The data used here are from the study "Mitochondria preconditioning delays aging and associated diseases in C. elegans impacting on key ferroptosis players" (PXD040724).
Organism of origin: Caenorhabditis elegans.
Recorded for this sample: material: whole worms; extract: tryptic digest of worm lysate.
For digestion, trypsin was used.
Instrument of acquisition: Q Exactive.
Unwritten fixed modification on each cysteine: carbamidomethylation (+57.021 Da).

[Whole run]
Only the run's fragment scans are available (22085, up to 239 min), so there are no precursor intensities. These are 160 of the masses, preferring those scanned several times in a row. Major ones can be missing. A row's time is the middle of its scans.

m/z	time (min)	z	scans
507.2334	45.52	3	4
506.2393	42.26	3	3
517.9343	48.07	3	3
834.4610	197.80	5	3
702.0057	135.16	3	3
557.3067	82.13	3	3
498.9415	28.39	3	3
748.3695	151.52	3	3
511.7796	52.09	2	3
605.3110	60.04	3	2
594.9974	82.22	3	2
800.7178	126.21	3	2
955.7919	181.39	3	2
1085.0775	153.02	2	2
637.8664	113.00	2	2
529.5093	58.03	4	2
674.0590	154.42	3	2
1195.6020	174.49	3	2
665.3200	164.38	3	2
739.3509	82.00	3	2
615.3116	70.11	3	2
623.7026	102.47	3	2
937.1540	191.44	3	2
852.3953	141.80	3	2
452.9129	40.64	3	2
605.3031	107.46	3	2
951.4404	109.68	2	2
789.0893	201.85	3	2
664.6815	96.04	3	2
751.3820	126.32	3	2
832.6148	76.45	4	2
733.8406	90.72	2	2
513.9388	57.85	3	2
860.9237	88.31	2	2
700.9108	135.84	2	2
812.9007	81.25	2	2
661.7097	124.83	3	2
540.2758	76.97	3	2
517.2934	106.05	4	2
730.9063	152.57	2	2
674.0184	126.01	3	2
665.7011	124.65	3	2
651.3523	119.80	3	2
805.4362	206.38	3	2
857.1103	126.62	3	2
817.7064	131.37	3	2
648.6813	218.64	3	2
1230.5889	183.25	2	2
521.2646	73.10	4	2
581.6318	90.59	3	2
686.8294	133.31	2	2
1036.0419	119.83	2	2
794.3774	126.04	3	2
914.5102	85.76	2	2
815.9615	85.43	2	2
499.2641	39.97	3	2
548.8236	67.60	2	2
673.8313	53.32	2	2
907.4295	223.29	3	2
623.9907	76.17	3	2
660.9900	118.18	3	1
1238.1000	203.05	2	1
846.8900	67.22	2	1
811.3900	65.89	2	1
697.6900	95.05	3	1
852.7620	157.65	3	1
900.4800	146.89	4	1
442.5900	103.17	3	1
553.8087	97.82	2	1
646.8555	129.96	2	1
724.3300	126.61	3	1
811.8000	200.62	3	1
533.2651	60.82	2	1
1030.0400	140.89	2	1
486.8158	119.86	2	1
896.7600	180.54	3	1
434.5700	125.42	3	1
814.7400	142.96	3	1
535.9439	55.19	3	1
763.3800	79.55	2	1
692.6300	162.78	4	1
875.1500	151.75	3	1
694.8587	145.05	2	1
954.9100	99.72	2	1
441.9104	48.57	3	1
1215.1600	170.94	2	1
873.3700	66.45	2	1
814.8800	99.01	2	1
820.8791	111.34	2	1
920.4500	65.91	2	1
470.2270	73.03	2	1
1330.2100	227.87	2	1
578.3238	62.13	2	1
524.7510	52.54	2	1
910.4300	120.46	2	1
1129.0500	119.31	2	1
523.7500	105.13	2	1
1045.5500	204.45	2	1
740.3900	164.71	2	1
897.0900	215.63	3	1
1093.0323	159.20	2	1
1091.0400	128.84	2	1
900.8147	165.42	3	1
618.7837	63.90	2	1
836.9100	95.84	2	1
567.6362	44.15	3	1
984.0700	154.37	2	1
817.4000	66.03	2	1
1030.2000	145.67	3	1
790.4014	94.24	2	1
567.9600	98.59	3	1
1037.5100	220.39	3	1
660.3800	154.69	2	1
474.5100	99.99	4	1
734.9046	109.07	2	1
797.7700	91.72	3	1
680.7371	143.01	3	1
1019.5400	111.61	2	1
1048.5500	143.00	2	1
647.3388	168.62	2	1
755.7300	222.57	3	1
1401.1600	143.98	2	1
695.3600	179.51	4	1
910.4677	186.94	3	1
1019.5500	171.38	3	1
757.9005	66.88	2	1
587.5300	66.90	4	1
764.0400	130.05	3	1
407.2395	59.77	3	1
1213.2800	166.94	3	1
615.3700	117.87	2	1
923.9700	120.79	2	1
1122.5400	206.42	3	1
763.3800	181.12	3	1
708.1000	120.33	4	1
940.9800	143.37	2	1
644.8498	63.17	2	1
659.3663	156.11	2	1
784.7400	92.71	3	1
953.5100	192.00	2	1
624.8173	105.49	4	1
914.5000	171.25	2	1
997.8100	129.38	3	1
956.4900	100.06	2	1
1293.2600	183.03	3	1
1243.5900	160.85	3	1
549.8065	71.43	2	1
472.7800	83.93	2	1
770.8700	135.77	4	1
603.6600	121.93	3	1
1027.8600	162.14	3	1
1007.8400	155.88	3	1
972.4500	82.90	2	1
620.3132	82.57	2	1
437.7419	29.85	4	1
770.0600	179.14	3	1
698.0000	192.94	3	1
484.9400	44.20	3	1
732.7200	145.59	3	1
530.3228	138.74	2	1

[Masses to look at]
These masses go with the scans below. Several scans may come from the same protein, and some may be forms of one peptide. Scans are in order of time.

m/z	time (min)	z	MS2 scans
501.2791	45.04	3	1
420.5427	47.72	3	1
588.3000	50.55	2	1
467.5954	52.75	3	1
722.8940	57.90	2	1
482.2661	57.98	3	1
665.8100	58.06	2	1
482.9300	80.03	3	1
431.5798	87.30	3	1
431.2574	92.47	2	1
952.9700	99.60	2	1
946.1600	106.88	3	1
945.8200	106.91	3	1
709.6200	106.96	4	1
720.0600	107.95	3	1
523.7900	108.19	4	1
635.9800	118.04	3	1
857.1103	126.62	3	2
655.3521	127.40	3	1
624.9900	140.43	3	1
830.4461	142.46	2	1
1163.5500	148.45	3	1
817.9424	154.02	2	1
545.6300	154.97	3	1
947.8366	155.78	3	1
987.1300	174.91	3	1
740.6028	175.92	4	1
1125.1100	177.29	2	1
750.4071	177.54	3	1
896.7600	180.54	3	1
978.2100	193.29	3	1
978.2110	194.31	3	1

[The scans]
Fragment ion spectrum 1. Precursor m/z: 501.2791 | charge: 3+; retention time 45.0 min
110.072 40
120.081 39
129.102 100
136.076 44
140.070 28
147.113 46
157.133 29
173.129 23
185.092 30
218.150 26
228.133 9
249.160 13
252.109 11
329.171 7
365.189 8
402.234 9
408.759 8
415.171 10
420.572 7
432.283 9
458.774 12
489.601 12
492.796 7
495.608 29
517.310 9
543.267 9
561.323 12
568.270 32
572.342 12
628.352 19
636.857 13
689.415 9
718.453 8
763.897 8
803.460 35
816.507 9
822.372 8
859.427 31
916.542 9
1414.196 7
Interpreted peaks: y1 +K (147.11), y2 +A (218.15), y4 +TL (432.28), y5 +E (561.32), y6 +K (689.42), y7 +N (803.46), y7++ (402.23), y8 +I (916.54), y8++ (458.77), y10++ +NL (572.34), y11++ +E (636.86), y1-H2O (129.10), y11-NH3++ (628.35), b5-H2O (568.27), precursor-NH3+++ (495.61)
Interpretation: QTENLINKETLAK (prob. 99%)

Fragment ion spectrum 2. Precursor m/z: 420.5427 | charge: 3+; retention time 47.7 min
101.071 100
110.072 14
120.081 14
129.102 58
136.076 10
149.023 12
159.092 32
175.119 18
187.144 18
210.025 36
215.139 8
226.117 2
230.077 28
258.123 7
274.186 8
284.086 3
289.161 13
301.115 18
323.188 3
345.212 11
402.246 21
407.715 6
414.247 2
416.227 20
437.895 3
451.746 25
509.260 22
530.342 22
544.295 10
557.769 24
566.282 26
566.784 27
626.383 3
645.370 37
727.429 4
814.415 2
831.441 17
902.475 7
Interpreted peaks: y1 +R (175.12), y2 +N (289.16), y3 +L (402.25), y4 +K (530.34), y5 +D (645.37), y5++ (323.19), y6 +W (831.44), y6++ (416.23), y7 +A (902.48), y7++ (451.75), y8++ +D (509.26), y9++ +N (566.28), y6-NH3 (814.42), y6-NH3++ (407.72), y9-NH3++ (557.77), a2 (101.07), int(ND) (230.08), int(AW) (258.12), int(AND) (301.12), imm(W) (159.09), y9++ M+1 (566.78)
Interpretation: GANDAWDKLNR (prob. 99%)

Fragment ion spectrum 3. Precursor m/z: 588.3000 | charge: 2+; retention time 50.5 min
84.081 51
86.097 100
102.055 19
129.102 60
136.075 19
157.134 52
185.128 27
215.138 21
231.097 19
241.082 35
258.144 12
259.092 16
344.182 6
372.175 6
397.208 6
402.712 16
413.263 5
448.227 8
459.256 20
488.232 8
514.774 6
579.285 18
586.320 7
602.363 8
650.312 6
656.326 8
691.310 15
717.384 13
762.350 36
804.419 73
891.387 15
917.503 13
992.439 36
Interpreted peaks: y5 (602.36), y6 +D (717.38), y7 +S (804.42), y7++ (402.71), y8 +I (917.50), y8++ (459.26), b2 +[+42.0106]-SE (259.09), b3 +I (372.18), y9-H2O++ (514.77), b2-H2O (241.08), a1 (102.06), a2 (231.10), a3 (344.18), precursor-H2O++ (579.29), int(EK) (258.14), imm(K-NH3) (84.08), imm(L/I) (86.10)
Interpretation: [+42.0106]-SEISDAEKVR (prob. 90%)
Likely also present: AITEAQDSWR/2 at m/z 588.78, with b2 (185.13), y3 (448.23), y5 (691.31), y6 (762.35), y8 (992.44)

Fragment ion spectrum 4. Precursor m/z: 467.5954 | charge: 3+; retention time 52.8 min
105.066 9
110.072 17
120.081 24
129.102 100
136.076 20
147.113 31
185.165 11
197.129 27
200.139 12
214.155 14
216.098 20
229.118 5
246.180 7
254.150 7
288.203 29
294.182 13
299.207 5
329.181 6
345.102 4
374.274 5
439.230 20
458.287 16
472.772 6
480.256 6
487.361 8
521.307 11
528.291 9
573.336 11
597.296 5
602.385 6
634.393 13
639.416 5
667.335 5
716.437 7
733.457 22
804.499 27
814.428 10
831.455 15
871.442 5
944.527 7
Interpreted peaks: y1 +K (147.11), y2 +V (246.18), y3 +K (374.27), y4 +L (487.36), y5 +D (602.39), y7 +DN (831.46), y8++ +I (472.77), b3 +QIS (329.18), y1-H2O (129.10), y7-NH3 (814.43), y9-NH3++ (528.29), b4-H2O (439.23), b6-H2O (667.34), a2 (214.16), int(DND) (345.10)
Interpretation: QISQIDNDLKVK (prob. 99%)

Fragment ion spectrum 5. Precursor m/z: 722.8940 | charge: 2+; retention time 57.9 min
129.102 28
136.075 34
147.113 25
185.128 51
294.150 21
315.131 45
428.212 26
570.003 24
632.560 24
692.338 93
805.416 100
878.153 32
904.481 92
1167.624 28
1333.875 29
Interpreted peaks: y1 +K (147.11), y6 (692.34), y7 +I (805.42), y8 +V (904.48), b2 +IA (185.13), b4 +EN (428.21), b11 (1167.62), y1-H2O (129.10), int(AEN) (315.13)
Interpretation: IAENLVIGNKDMK (prob. 99%)

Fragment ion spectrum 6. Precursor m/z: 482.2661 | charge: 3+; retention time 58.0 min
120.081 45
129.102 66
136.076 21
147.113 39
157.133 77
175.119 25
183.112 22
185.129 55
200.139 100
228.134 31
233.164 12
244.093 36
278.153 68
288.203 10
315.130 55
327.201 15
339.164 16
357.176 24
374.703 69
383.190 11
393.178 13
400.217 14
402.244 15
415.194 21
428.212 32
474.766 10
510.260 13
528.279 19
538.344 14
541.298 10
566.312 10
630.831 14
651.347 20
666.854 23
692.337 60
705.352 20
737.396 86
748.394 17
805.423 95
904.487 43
Same neutral mass as scan 5, at another charge and at about the same time. The peaks in common include scan 5's b2, b4, y1, y6, y7 and y8.
Interpreted peaks: y1 +K (147.11), y2 +M (278.15), y3 +D (393.18), y6 +GNK (692.34), y7 +I (805.42), y8 +V (904.49), y10++ +NL (566.31), y11++ +E (630.83), b2 +IA (185.13), b4 +EN (428.21), b5 +L (541.30), y1-H2O (129.10), a2 (157.13), a4 (400.22), int(AEN) (315.13), int(NLV) (327.20), int(ENL-H2O) (339.16), int(ENL) (357.18), int(GNKD) (415.19)
Interpretation: IAENLVIGNKDMK (prob. 99%)

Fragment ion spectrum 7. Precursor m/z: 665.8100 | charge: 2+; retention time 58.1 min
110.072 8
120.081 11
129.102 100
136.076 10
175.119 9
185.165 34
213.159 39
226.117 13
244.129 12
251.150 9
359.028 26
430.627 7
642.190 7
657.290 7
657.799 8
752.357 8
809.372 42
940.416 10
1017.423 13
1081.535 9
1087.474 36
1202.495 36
Interpreted peaks: y1 +R (175.12), y6 (752.36), y7 +G (809.37), y8 +M (940.42), y9 +F (1087.47), y10 +D (1202.50), b2 +KD (244.13), b2-H2O (226.12), precursor-NH3++ (657.29), imm(F) (120.08), imm(Y) (136.08)
Interpretation: KDFMGEEVYGR (prob. 99%)

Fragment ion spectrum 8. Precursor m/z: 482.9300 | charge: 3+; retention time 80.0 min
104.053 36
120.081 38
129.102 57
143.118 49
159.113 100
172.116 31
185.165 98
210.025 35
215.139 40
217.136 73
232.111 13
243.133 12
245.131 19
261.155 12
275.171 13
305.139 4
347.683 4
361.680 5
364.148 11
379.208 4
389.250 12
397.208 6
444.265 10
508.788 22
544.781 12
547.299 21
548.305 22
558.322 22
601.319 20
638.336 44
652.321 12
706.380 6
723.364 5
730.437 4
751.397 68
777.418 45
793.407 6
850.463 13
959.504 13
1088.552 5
Interpreted peaks: y2 +NK (261.16), y3 +K (389.25), y6 +DLL (730.44), y8 +ND (959.50), y9 +E (1088.55), y9++ (544.78), y10++ +L (601.32), b2 +ML (245.13), y1-H2O (129.10), a2 (217.14), imm(M) (104.05)
Interpretation: MLLENDDLLKNK with an M+1 precursor (prob. 90%)

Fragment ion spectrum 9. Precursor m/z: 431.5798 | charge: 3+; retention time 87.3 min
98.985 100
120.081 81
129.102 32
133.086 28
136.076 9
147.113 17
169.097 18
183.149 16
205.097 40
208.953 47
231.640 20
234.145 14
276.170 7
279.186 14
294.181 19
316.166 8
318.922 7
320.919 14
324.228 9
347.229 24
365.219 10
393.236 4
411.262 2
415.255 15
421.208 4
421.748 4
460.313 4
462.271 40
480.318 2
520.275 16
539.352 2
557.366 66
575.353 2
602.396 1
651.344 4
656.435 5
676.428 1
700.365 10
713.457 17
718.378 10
Interpreted peaks: y1 +K (147.11), y2 +F (294.18), y3 +A (365.22), y4 +P (462.27), y4++ (231.64), y5 +I (575.35), b3 +KYE (421.21), b4 +V (520.28), b6 +PT (718.38), y1-H2O (129.10), y2-H2O (276.17), b6-H2O (700.37), int(PAF) (316.17), int(VPTI) (411.26), imm(F) (120.08), imm(Y) (136.08)
Interpretation: KYEVPTIPAFK (prob. 99%)

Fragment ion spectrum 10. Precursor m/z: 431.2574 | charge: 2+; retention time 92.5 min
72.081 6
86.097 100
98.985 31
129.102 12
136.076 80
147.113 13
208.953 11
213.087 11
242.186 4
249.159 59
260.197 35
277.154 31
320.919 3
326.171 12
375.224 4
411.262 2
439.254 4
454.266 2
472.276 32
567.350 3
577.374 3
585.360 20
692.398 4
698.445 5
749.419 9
Interpreted peaks: y1 +K (147.11), y2 +L (260.20), y3 +D (375.22), y4 +P (472.28), y5 +I (585.36), y6 +L (698.45), b2 +YL (277.15), y1-H2O (129.10), y2-H2O (242.19), y4-H2O (454.27), y5-H2O (567.35), a2 (249.16), int(PD) (213.09), int(IPD) (326.17), int(LIPD) (439.25), imm(L/I) (86.10), imm(Y) (136.08)
Interpretation: YLIPDLK (prob. 99%)

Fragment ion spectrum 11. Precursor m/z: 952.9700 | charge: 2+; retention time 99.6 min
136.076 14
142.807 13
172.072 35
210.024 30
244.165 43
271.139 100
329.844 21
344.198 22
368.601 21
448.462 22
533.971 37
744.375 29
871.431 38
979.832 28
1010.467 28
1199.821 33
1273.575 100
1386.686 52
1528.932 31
Interpreted peaks: y2 +PK (244.17), y7 (871.43), y10 +CIE (1273.58), y11 +I (1386.69), y12++ +T (744.38), b2 +NG (172.07), b3 +V (271.14)
Interpretation: NGVFTICIESHQFQPK (prob. 90%)

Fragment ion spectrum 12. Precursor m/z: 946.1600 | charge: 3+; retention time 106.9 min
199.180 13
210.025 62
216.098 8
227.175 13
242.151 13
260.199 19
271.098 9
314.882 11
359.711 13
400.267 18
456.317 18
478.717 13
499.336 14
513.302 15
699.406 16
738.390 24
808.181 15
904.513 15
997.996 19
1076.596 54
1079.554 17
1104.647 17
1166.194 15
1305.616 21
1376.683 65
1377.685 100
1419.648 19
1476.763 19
Interpreted peaks: y2 +LK (260.20), y4 +PV (456.32), y9 (1076.60), y17++ (998.00), y18++ +Y (1079.55), b2 +IL (227.18), b11 (1305.62), b12 +N (1419.65), a2 (199.18)
Interpretation: ILSQVHYYEDGNVQLFSEKEPVLK with an M+1 precursor (prob. 90%)

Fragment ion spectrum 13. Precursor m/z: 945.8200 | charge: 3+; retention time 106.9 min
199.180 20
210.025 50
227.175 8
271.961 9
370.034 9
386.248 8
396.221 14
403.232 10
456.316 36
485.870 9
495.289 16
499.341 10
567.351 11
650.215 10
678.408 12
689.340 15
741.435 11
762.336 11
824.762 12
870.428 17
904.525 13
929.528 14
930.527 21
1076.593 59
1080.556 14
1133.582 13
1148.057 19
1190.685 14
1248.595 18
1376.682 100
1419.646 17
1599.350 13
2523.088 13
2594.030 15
Interpreted peaks: y4 (456.32), y8 (929.53), y9 +F (1076.59), y19++ (1148.06), y22+++ +SQV (870.43), b2 +IL (227.18), b10 (1248.60), b12 +GN (1419.65), y5-H2O (567.35), a2 (199.18)
Interpretation: ILSQVHYYEDGNVQLFSEKEPVLK (prob. 90%)

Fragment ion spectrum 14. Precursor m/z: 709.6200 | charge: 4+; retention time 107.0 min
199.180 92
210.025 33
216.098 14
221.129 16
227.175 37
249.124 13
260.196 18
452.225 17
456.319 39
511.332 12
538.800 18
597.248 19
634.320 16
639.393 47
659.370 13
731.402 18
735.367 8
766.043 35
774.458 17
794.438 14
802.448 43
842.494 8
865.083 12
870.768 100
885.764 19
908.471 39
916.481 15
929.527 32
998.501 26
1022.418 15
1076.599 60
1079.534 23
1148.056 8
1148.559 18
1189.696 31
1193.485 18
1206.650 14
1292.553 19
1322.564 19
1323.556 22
Same neutral mass as scan 13, in a different charge state and at about the same time. The peaks in common include that scan's b2, y4, y8, y9 and y19++.
Interpreted peaks: y2 +LK (260.20), y4 +PV (456.32), y7 +EKE (842.49), y8 +S (929.53), y9 +F (1076.60), y9++ (538.80), y10 +L (1189.70), y11++ +Q (659.37), y14++ +GNV (794.44), y16++ +ED (916.48), y18++ +YY (1079.53), y19++ +H (1148.06), b2 +IL (227.18), a2 (199.18), int(SQVH) (452.23), y19++ M+1 (1148.56)
Interpretation: ILSQVHYYEDGNVQLFSEKEPVLK (prob. 99%)

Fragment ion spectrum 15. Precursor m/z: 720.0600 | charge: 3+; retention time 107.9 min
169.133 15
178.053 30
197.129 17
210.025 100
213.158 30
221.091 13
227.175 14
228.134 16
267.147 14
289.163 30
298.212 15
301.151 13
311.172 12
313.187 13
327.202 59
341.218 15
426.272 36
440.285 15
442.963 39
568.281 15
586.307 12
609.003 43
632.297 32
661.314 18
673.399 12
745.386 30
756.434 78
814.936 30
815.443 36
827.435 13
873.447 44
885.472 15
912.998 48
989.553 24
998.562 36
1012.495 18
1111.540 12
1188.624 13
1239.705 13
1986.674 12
Interpreted peaks: y7 (756.43), y8 +E (885.47), y9 +I (998.56), y12 +AAV (1239.71), y15++ +NFQ (814.94), y17++ +PV (913.00), y17+++ (609.00), b2 +YG (221.09), int(PVN) (311.17), y15++ M+1 (815.44)
Interpretation: YGLPVNFQAAVIEPAKGQQK (prob. 90%)

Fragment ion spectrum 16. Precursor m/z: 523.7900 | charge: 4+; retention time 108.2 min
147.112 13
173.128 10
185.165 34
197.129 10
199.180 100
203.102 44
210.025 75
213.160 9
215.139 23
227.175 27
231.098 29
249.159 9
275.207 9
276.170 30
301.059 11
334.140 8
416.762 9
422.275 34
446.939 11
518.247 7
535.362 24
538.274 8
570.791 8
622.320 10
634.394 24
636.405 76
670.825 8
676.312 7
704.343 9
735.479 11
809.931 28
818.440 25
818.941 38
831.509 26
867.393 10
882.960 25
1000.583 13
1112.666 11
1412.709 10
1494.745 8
Interpreted peaks: y1 +K (147.11), y2 +K (275.21), y3 +F (422.28), y4 +L (535.36), y5 +T (636.41), y6 +V (735.48), y9 +LYT (1112.67), y14++ (818.44), y15++ +E (882.96), b2 +LL (227.18), y14-NH3++ (809.93), b10-H2O++ (538.27), a2 (199.18), int(LT-H2O) (197.13), int(TE-CO) (203.10), int(LT) (215.14), int(TE) (231.10), int(FK) (276.17), y14++ M+1 (818.94)
Interpretation: LLTEEGEHALYTVTLFKK (prob. 99%)

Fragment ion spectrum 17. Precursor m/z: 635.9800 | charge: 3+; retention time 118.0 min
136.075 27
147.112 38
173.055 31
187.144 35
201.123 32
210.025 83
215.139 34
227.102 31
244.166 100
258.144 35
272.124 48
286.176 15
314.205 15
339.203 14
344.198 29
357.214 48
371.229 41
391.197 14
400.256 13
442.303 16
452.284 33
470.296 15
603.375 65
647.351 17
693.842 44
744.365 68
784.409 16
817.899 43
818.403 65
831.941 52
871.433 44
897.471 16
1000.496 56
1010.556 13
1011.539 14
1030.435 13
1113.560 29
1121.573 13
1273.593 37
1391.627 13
Compared with scan 11, the neutral mass is about 0.99 Da heavier. The peaks in common include scan 11's y2, y7, y10 and y12++. Shifted by that mass: that scan's b3 to 272.12.
Interpreted peaks: y1 +K (147.11), y2 +P (244.17), y5 +QFQ (647.35), y6 +H (784.41), y7 +S (871.43), y8 +E (1000.50), y9 +I (1113.56), y10 +C (1273.59), y11++ +I (693.84), y12++ +T (744.37), y13++ +F (817.90), b2 +N[+0.9840]G (173.06), b3 +V (272.12), int(TI-CO) (187.14), int(TI) (215.14), y13++ M+1 (818.40)
Interpretation: N[+0.9840]GVFTICIESHQFQPK (prob. 90%)

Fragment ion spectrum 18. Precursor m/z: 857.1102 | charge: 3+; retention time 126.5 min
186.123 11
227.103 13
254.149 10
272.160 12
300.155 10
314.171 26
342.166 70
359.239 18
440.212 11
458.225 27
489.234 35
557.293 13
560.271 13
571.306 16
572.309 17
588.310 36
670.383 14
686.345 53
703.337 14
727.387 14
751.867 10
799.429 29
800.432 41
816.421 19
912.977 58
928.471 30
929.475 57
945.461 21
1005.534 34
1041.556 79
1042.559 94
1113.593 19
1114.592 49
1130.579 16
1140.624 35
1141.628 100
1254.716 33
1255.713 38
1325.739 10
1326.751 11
Interpreted peaks: y3 +ALR (359.24), y6 +GGD (588.31), y7 +D (703.34), y8 +L (816.42), y9 +E (945.46), y11 +GK (1130.58), y17++ (912.98), y19++ +GK (1005.53), y21++ +FA (1114.59), b3 +[+42.0106]-ADL (342.17), b4 +F (489.23), b5 +A (560.27), a3 (314.17), int(DAL) (300.16)
Interpretation: [+42.0106]-ADLFAGKPLINQEGKELDGGDALR (prob. 90%)

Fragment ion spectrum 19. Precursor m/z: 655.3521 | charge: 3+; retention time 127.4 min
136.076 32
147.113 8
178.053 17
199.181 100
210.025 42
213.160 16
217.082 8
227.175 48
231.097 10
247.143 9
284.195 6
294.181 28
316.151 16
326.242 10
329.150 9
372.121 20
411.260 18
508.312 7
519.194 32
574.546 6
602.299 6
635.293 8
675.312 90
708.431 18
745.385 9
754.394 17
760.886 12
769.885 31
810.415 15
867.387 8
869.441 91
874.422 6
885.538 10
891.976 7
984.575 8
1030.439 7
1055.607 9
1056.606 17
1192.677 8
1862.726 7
Compared with scan 16, the neutral mass is about 128.10 Da lighter. Shared peaks include that scan's b2 and y1. Moved by the same mass, divided by the ion's charge: scan 16's y3 to 294.18 (y2 here), y5 to 508.31 (y4 here), y9 to 984.58 (y8 here), y14++ to 754.39 (y13++ here).
Interpreted peaks: y1 +K (147.11), y2 +F (294.18), y4 +TL (508.31), y6 +TV (708.43), y8 +LY (984.58), y9 +A (1055.61), y10 +H (1192.68), y13++ +EGE (754.39), y15++ +TE (869.44), b2 +LL (227.18), y13-H2O++ (745.39), a2 (199.18), int(TE) (231.10), imm(Y) (136.08)
Interpretation: LLTEEGEHALYTVTLFK (prob. 99%)

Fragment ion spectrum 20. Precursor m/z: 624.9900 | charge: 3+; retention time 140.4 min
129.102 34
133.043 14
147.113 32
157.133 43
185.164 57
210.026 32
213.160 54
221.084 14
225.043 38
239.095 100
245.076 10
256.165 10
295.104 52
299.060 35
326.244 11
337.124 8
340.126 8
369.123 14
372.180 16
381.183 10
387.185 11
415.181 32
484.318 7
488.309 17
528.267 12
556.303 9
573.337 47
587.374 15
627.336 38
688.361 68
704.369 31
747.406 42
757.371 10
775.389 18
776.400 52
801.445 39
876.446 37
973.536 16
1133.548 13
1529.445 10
Interpreted peaks: y1 +K (147.11), y4 +DIL (488.31), y5 +V (587.37), y6 +C (747.41), y7 +E (876.45), y9 +EQ (1133.55), b2 +VL (213.16), b3 +I (326.24), b6 +ADD (627.34), y1-H2O (129.10), a2 (185.16), int(IADD) (415.18), imm(C(cam)) (133.04)
Interpretation: VLIADDIEQECVDILK (prob. 99%)

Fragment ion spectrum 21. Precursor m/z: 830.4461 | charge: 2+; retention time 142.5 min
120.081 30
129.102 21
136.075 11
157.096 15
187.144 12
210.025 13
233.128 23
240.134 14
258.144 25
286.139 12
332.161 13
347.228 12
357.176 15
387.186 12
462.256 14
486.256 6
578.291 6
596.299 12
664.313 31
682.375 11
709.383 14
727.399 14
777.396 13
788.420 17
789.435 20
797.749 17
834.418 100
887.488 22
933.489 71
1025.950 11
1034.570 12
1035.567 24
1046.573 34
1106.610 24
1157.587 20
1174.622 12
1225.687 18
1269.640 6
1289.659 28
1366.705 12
Interpreted peaks: y3 +LSK (347.23), y4 +D (462.26), y6 +SD (664.31), y7 +L (777.40), y8 +G (834.42), y9 +V (933.49), y10 +L (1046.57), y11 +Q (1174.62), y12 +D (1289.66), b2 +VG (157.10), b3 +T (258.14), b5 +LD (486.26), b7 +QL (727.40), b3-H2O (240.13), b6-H2O (596.30), b7-H2O (709.38), a2 (129.10), int(LDQ) (357.18), int(GTLD) (387.19)
Interpretation: VGTLDQLVGLSDDLSK (prob. 99%)

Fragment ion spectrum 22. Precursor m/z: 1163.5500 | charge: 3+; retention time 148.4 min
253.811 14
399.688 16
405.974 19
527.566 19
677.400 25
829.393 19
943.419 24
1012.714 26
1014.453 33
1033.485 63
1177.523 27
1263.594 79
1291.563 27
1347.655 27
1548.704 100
Interpreted peaks: y8 (943.42), y9 +A (1014.45), y10 +Y (1177.52), y11 +N (1291.56), b6 (677.40)
Interpretation: EIIHAISEEETIYQNAVQENYANMSDTTFK (prob. 60%) or other (prob. 40%)

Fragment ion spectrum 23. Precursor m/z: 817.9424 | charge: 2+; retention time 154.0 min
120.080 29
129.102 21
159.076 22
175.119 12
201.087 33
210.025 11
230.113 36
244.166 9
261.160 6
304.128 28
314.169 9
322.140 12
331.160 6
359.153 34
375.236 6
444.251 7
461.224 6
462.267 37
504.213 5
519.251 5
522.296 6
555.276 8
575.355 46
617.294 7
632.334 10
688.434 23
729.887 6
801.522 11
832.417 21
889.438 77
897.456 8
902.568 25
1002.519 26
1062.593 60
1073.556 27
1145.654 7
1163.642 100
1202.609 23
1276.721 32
Interpreted peaks: y1 +R (175.12), y3 +LS (375.24), y4 +S (462.27), y5 +L (575.36), y6 +I (688.43), y7 +L (801.52), y8 +T (902.57), y9 +C (1062.59), y10 +T (1163.64), y11 +L (1276.72), b2 +SA (159.08), b3 +A (230.11), b4 +E (359.15), y4-H2O (444.25), y10-H2O (1145.65), b6-H2O (555.28), a4 (331.16), int(AE) (201.09), int(AEL) (314.17), int(ELTC) (504.21)
Interpretation: SAAELTCTLILSLSR (prob. 99%)

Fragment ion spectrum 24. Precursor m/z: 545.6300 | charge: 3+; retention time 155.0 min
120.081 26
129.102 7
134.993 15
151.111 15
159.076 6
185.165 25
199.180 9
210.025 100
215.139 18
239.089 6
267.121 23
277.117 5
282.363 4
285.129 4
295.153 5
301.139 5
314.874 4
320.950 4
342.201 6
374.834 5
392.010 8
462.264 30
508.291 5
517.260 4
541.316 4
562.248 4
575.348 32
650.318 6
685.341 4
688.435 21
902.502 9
Same neutral mass as scan 23, at another charge. Shared peaks include that scan's b2, y4, y5 and y6.
Interpreted peaks: y4 (462.26), y5 +L (575.35), y6 +I (688.44), b2 +SA (159.08)
Interpretation: SAAELTCTLILSLSR (prob. 90%)

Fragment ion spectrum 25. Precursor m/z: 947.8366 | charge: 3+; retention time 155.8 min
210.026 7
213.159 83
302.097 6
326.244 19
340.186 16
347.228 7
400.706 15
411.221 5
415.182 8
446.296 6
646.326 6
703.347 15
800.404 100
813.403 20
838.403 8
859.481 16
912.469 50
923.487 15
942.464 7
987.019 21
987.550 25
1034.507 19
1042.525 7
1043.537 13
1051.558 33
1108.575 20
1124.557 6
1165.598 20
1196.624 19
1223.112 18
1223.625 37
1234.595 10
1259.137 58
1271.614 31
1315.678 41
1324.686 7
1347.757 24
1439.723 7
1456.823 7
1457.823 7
Against scan 20, the neutral mass is about 968.54 Da heavier. Recurring here: that scan's b2 and b3. Shifted by that mass: that scan's y4 to 1456.82 (y13 here).
Interpreted peaks: y3 +TVK (347.23), y4 +V (446.30), y8 (859.48), y9 +Q (987.55), y13 (1456.82), y17++ (987.02), y20++ +DIE (1165.60), y21++ +D (1223.11), b2 +VL (213.16), b3 +I (326.24), int(ADD) (302.10), int(IADD) (415.18), y21++ M+1 (1223.63), y13 M+1 (1457.82)
Interpretation: VLIADDIEQECVDILKQNGIEVTVK (prob. 90%)
Likely also present: AYWAAHIVPDFPLEAESFPGPNYPR/3 at m/z 948.80, with y5 (646.33), y6 (703.35), y7 (800.40), b7 (813.40), b8 (912.47), y9 (1034.51), b10 (1124.56), b11 (1271.61)

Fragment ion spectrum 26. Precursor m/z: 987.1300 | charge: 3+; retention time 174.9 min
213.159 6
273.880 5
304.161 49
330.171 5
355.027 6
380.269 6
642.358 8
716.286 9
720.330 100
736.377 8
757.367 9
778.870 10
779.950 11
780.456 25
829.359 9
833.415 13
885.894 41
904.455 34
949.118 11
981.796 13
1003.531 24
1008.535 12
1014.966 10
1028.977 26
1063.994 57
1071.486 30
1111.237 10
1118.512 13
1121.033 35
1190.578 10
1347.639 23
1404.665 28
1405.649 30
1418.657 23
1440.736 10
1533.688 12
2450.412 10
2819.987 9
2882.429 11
Interpreted peaks: y2 +ER (304.16), y6 (720.33), y7 +I (833.42), y8 +A (904.46), y9 +V (1003.53), y13 (1418.66), b6 (716.29), b7 +L (829.36), b9 +LE (1071.49), b11 +YL (1347.64), b12 +G (1404.67), b16++ (885.89), b19++ +WVA (1063.99)
Interpretation: DREAEDLLEYLGHGGDWVAIPFGDER (prob. 90%)

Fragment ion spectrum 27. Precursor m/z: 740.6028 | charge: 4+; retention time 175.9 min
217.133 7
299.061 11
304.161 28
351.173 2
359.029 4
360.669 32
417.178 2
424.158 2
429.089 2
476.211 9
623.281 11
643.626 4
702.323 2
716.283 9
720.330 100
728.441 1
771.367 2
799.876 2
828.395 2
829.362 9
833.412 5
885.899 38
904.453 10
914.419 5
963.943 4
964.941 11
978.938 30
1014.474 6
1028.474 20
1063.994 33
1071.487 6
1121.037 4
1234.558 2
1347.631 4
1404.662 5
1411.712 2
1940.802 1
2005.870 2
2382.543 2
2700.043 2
The same neutral mass as scan 26, at another charge. The peaks in common include scan 26's b11, b12, b16++, b19++, y2, y6, y7 and y8.
Interpreted peaks: y2 +ER (304.16), y4 +GD (476.21), y5 +F (623.28), y6 +P (720.33), y6++ (360.67), y7 +I (833.41), y8 +A (904.45), b6 (716.28), b7 +L (829.36), b9 +LE (1071.49), b10 +Y (1234.56), b11 +L (1347.63), b12 +G (1404.66), b13++ +H (771.37), b14++ +G (799.88), b15++ +G (828.40), b16++ +D (885.90), b17++ +W (978.94), b18++ +V (1028.47), b19++ +A (1063.99), y6-H2O (702.32), int(PFGD) (417.18)
Interpretation: DREAEDLLEYLGHGGDWVAIPFGDER (prob. 99%)

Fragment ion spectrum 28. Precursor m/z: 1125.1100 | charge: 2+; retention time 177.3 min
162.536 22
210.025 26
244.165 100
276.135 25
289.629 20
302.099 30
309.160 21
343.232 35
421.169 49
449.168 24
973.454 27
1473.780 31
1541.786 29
Interpreted peaks: y2 +PK (244.17), y3 +V (343.23), b3 +ADD (302.10), b4 +F (449.17), a4 (421.17)
Interpretation: ADDFVLNSEYLQTVIVVVPK (prob. 60%) or other (prob. 40%)

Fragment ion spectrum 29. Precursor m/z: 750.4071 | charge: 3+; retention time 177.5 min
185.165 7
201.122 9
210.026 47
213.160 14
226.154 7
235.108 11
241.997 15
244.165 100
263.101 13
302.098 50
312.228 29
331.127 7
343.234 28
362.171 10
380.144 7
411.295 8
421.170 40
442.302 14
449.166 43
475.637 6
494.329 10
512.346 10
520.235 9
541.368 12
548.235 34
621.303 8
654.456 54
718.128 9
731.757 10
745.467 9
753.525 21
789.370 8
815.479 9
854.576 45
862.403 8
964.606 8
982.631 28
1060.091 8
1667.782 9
Interpreted peaks: y2 +PK (244.17), y3 +V (343.23), y4 +V (442.30), y5 +V (541.37), y6 +I (654.46), y7 +V (753.53), y8 +T (854.58), y9 +Q (982.63), b3 +ADD (302.10), b4 +F (449.17), b5 +V (548.24), b8 +LNS (862.40), y2-H2O (226.15), a4 (421.17), int(VL-CO) (185.17), int(TV) (201.12), int(VL) (213.16), int(DF-CO) (235.11), int(DF) (263.10), int(VIV) (312.23), int(NSE) (331.13), int(DFV) (362.17), int(SEY) (380.14), int(VIVV) (411.30)
Interpretation: ADDFVLNSEYLQTVIVVVPK (prob. 99%)

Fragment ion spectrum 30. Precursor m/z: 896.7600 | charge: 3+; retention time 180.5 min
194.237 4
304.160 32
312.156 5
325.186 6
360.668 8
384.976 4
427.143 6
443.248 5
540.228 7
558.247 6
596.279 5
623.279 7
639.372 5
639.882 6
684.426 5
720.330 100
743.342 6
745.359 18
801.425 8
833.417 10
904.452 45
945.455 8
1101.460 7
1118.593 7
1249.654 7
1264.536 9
Against scan 26, this peptide measures about 271.11 Da lighter. The peaks in common include scan 26's y2, y6, y7 and y8. Shifted by that mass: scan 26's b7 to 558.25 (b5 here).
Interpreted peaks: y2 +ER (304.16), y5 +FGD (623.28), y6 +P (720.33), y6++ (360.67), y7 +I (833.42), y8 +A (904.45), b5 (558.25), b4-H2O (427.14), b5-H2O (540.23)
Interpretation: EAEDLLEYLGHGGDWVAIPFGDER (prob. 90%)

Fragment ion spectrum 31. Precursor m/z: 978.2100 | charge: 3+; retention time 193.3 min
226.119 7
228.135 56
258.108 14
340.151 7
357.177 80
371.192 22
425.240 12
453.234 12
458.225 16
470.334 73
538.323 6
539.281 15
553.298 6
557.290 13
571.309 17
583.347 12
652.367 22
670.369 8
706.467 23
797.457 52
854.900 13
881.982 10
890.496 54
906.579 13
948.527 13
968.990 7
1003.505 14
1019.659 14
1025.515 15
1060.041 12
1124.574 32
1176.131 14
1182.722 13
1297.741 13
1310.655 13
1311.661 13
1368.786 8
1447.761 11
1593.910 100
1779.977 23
Interpreted peaks: y4 (470.33), y6 +HV (706.47), y8 +TV (906.58), y9 +I (1019.66), y10 +Y (1182.72), y11 +D (1297.74), y12 +A (1368.79), y14 +PQ (1593.91), y14++ (797.46), y15 +W (1779.98), y15++ (890.50), b2 +NI (228.14), b3 +E (357.18), b5 +LL (583.35), b6 +S (670.37), y15-NH3++ (881.98), b3-NH3 (340.15), b4-NH3 (453.23), b6-H2O (652.37), int(PQ) (226.12), int(EQ) (258.11), int(LEQ) (371.19), int(SLEQ) (458.23)
Interpretation: NIELLSLEQIWPQADYITVHVPLIK (prob. 99%)

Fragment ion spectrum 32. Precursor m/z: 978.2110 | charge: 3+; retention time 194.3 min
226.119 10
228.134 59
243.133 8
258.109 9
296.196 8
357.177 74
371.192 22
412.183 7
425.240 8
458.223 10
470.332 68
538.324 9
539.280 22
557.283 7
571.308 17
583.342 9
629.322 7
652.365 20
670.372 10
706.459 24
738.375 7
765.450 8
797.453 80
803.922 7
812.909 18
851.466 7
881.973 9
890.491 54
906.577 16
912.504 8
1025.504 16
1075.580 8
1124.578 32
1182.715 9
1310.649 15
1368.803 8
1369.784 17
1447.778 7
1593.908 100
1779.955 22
The same precursor as scan 31. The peaks in common include scan 31's y6, y8, y10, y12, y14, y14++, y15 and y15++.
Interpreted peaks: y4 (470.33), y6 +HV (706.46), y8 +TV (906.58), y10 +YI (1182.72), y12 +AD (1368.80), y14 +PQ (1593.91), y14++ (797.45), y15 +W (1779.96), y15++ (890.49), y18++ +EQI (1075.58), b2 +NI (228.13), b3 +E (357.18), b5 +LL (583.34), b6 +S (670.37), b8 +LE (912.50), y15-NH3++ (881.97), b6-H2O (652.37), b7-H2O (765.45), int(PQ) (226.12), int(IE) (243.13), int(EQ) (258.11), int(LEQ) (371.19), int(PQAD) (412.18), int(SLEQ) (458.22)
Interpretation: NIELLSLEQIWPQADYITVHVPLIK (prob. 99%)

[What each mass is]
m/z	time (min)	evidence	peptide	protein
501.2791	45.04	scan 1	QTENLINKETLAK	phdh-1
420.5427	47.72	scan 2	GANDAWDKLNR	vha-11
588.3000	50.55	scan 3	[+42.0106]-SEISDAEKVR	cap-1
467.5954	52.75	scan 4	QISQIDNDLKVK	vha-11
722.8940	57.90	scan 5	IAENLVIGNKDMK	vha-11
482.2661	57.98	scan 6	IAENLVIGNKDMK	vha-11
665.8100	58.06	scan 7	KDFMGEEVYGR	phdh-1
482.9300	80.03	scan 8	MLLENDDLLKNK with an M+1 precursor	cap-1
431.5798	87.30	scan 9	KYEVPTIPAFK	C35B1.5
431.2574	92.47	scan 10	YLIPDLK	vha-11
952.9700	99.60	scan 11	NGVFTICIESHQFQPK	cap-1
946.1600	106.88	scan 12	ILSQVHYYEDGNVQLFSEKEPVLK with an M+1 precursor	cap-1
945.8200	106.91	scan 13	ILSQVHYYEDGNVQLFSEKEPVLK	cap-1
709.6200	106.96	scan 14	ILSQVHYYEDGNVQLFSEKEPVLK	cap-1
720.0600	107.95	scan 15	YGLPVNFQAAVIEPAKGQQK	vha-11
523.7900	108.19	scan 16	LLTEEGEHALYTVTLFKK	vha-11
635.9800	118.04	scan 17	N[+0.9840]GVFTICIESHQFQPK	cap-1
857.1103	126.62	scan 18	[+42.0106]-ADLFAGKPLINQEGKELDGGDALR	C35B1.5
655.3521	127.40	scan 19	LLTEEGEHALYTVTLFK	vha-11
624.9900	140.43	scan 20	VLIADDIEQECVDILK	phdh-1
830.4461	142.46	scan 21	VGTLDQLVGLSDDLSK	vha-11
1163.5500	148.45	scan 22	EIIHAISEEETIYQNAVQENYANMSDTTFK (uncertain)	cap-1, if the peptide is right
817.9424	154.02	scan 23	SAAELTCTLILSLSR	phdh-1
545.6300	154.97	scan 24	SAAELTCTLILSLSR	phdh-1
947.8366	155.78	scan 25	VLIADDIEQECVDILKQNGIEVTVK	phdh-1
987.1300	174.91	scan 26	DREAEDLLEYLGHGGDWVAIPFGDER	C35B1.5
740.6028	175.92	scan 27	DREAEDLLEYLGHGGDWVAIPFGDER	C35B1.5
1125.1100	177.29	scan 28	ADDFVLNSEYLQTVIVVVPK (uncertain)	vha-11, if the peptide is right
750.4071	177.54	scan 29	ADDFVLNSEYLQTVIVVVPK	vha-11
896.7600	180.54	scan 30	EAEDLLEYLGHGGDWVAIPFGDER	C35B1.5
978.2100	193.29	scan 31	NIELLSLEQIWPQADYITVHVPLIK	phdh-1
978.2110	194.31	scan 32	NIELLSLEQIWPQADYITVHVPLIK	phdh-1

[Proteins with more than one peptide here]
- Scans 1, 7, 20, 23, 24, 25, 31 and 32: 6 peptides of D-3-phosphoglycerate dehydrogenase (phdh-1, O17626). These scans cover residues 8-32, 105-119, 136-146 and 187-224 of its 322 residues.
- Scans 2, 4, 5, 6, 10, 15, 16, 19, 21 and 29: 9 peptides of V-type proton ATPase subunit C (vha-11, Q9XXU9). These scans cover residues 19-29, 40-62, 89-101, 130-141, 174-193, 217-234 and 312-331 of its 384 residues. Scan 28 may belong here too.
- Scans 3, 8, 11, 12, 13, 14 and 17: 4 peptides of F-actin-capping protein subunit alpha (cap-1, P34685). These scans cover residues 2-11, 34-45, 145-160 and 189-212 of its 282 residues. Scan 22 may belong here too.
- Scans 9, 18, 26, 27 and 30: 4 peptides of Thioredoxin domain-containing protein (C35B1.5, O45060). These scans cover residues 2-25, 71-96 and 103-113 of its 151 residues.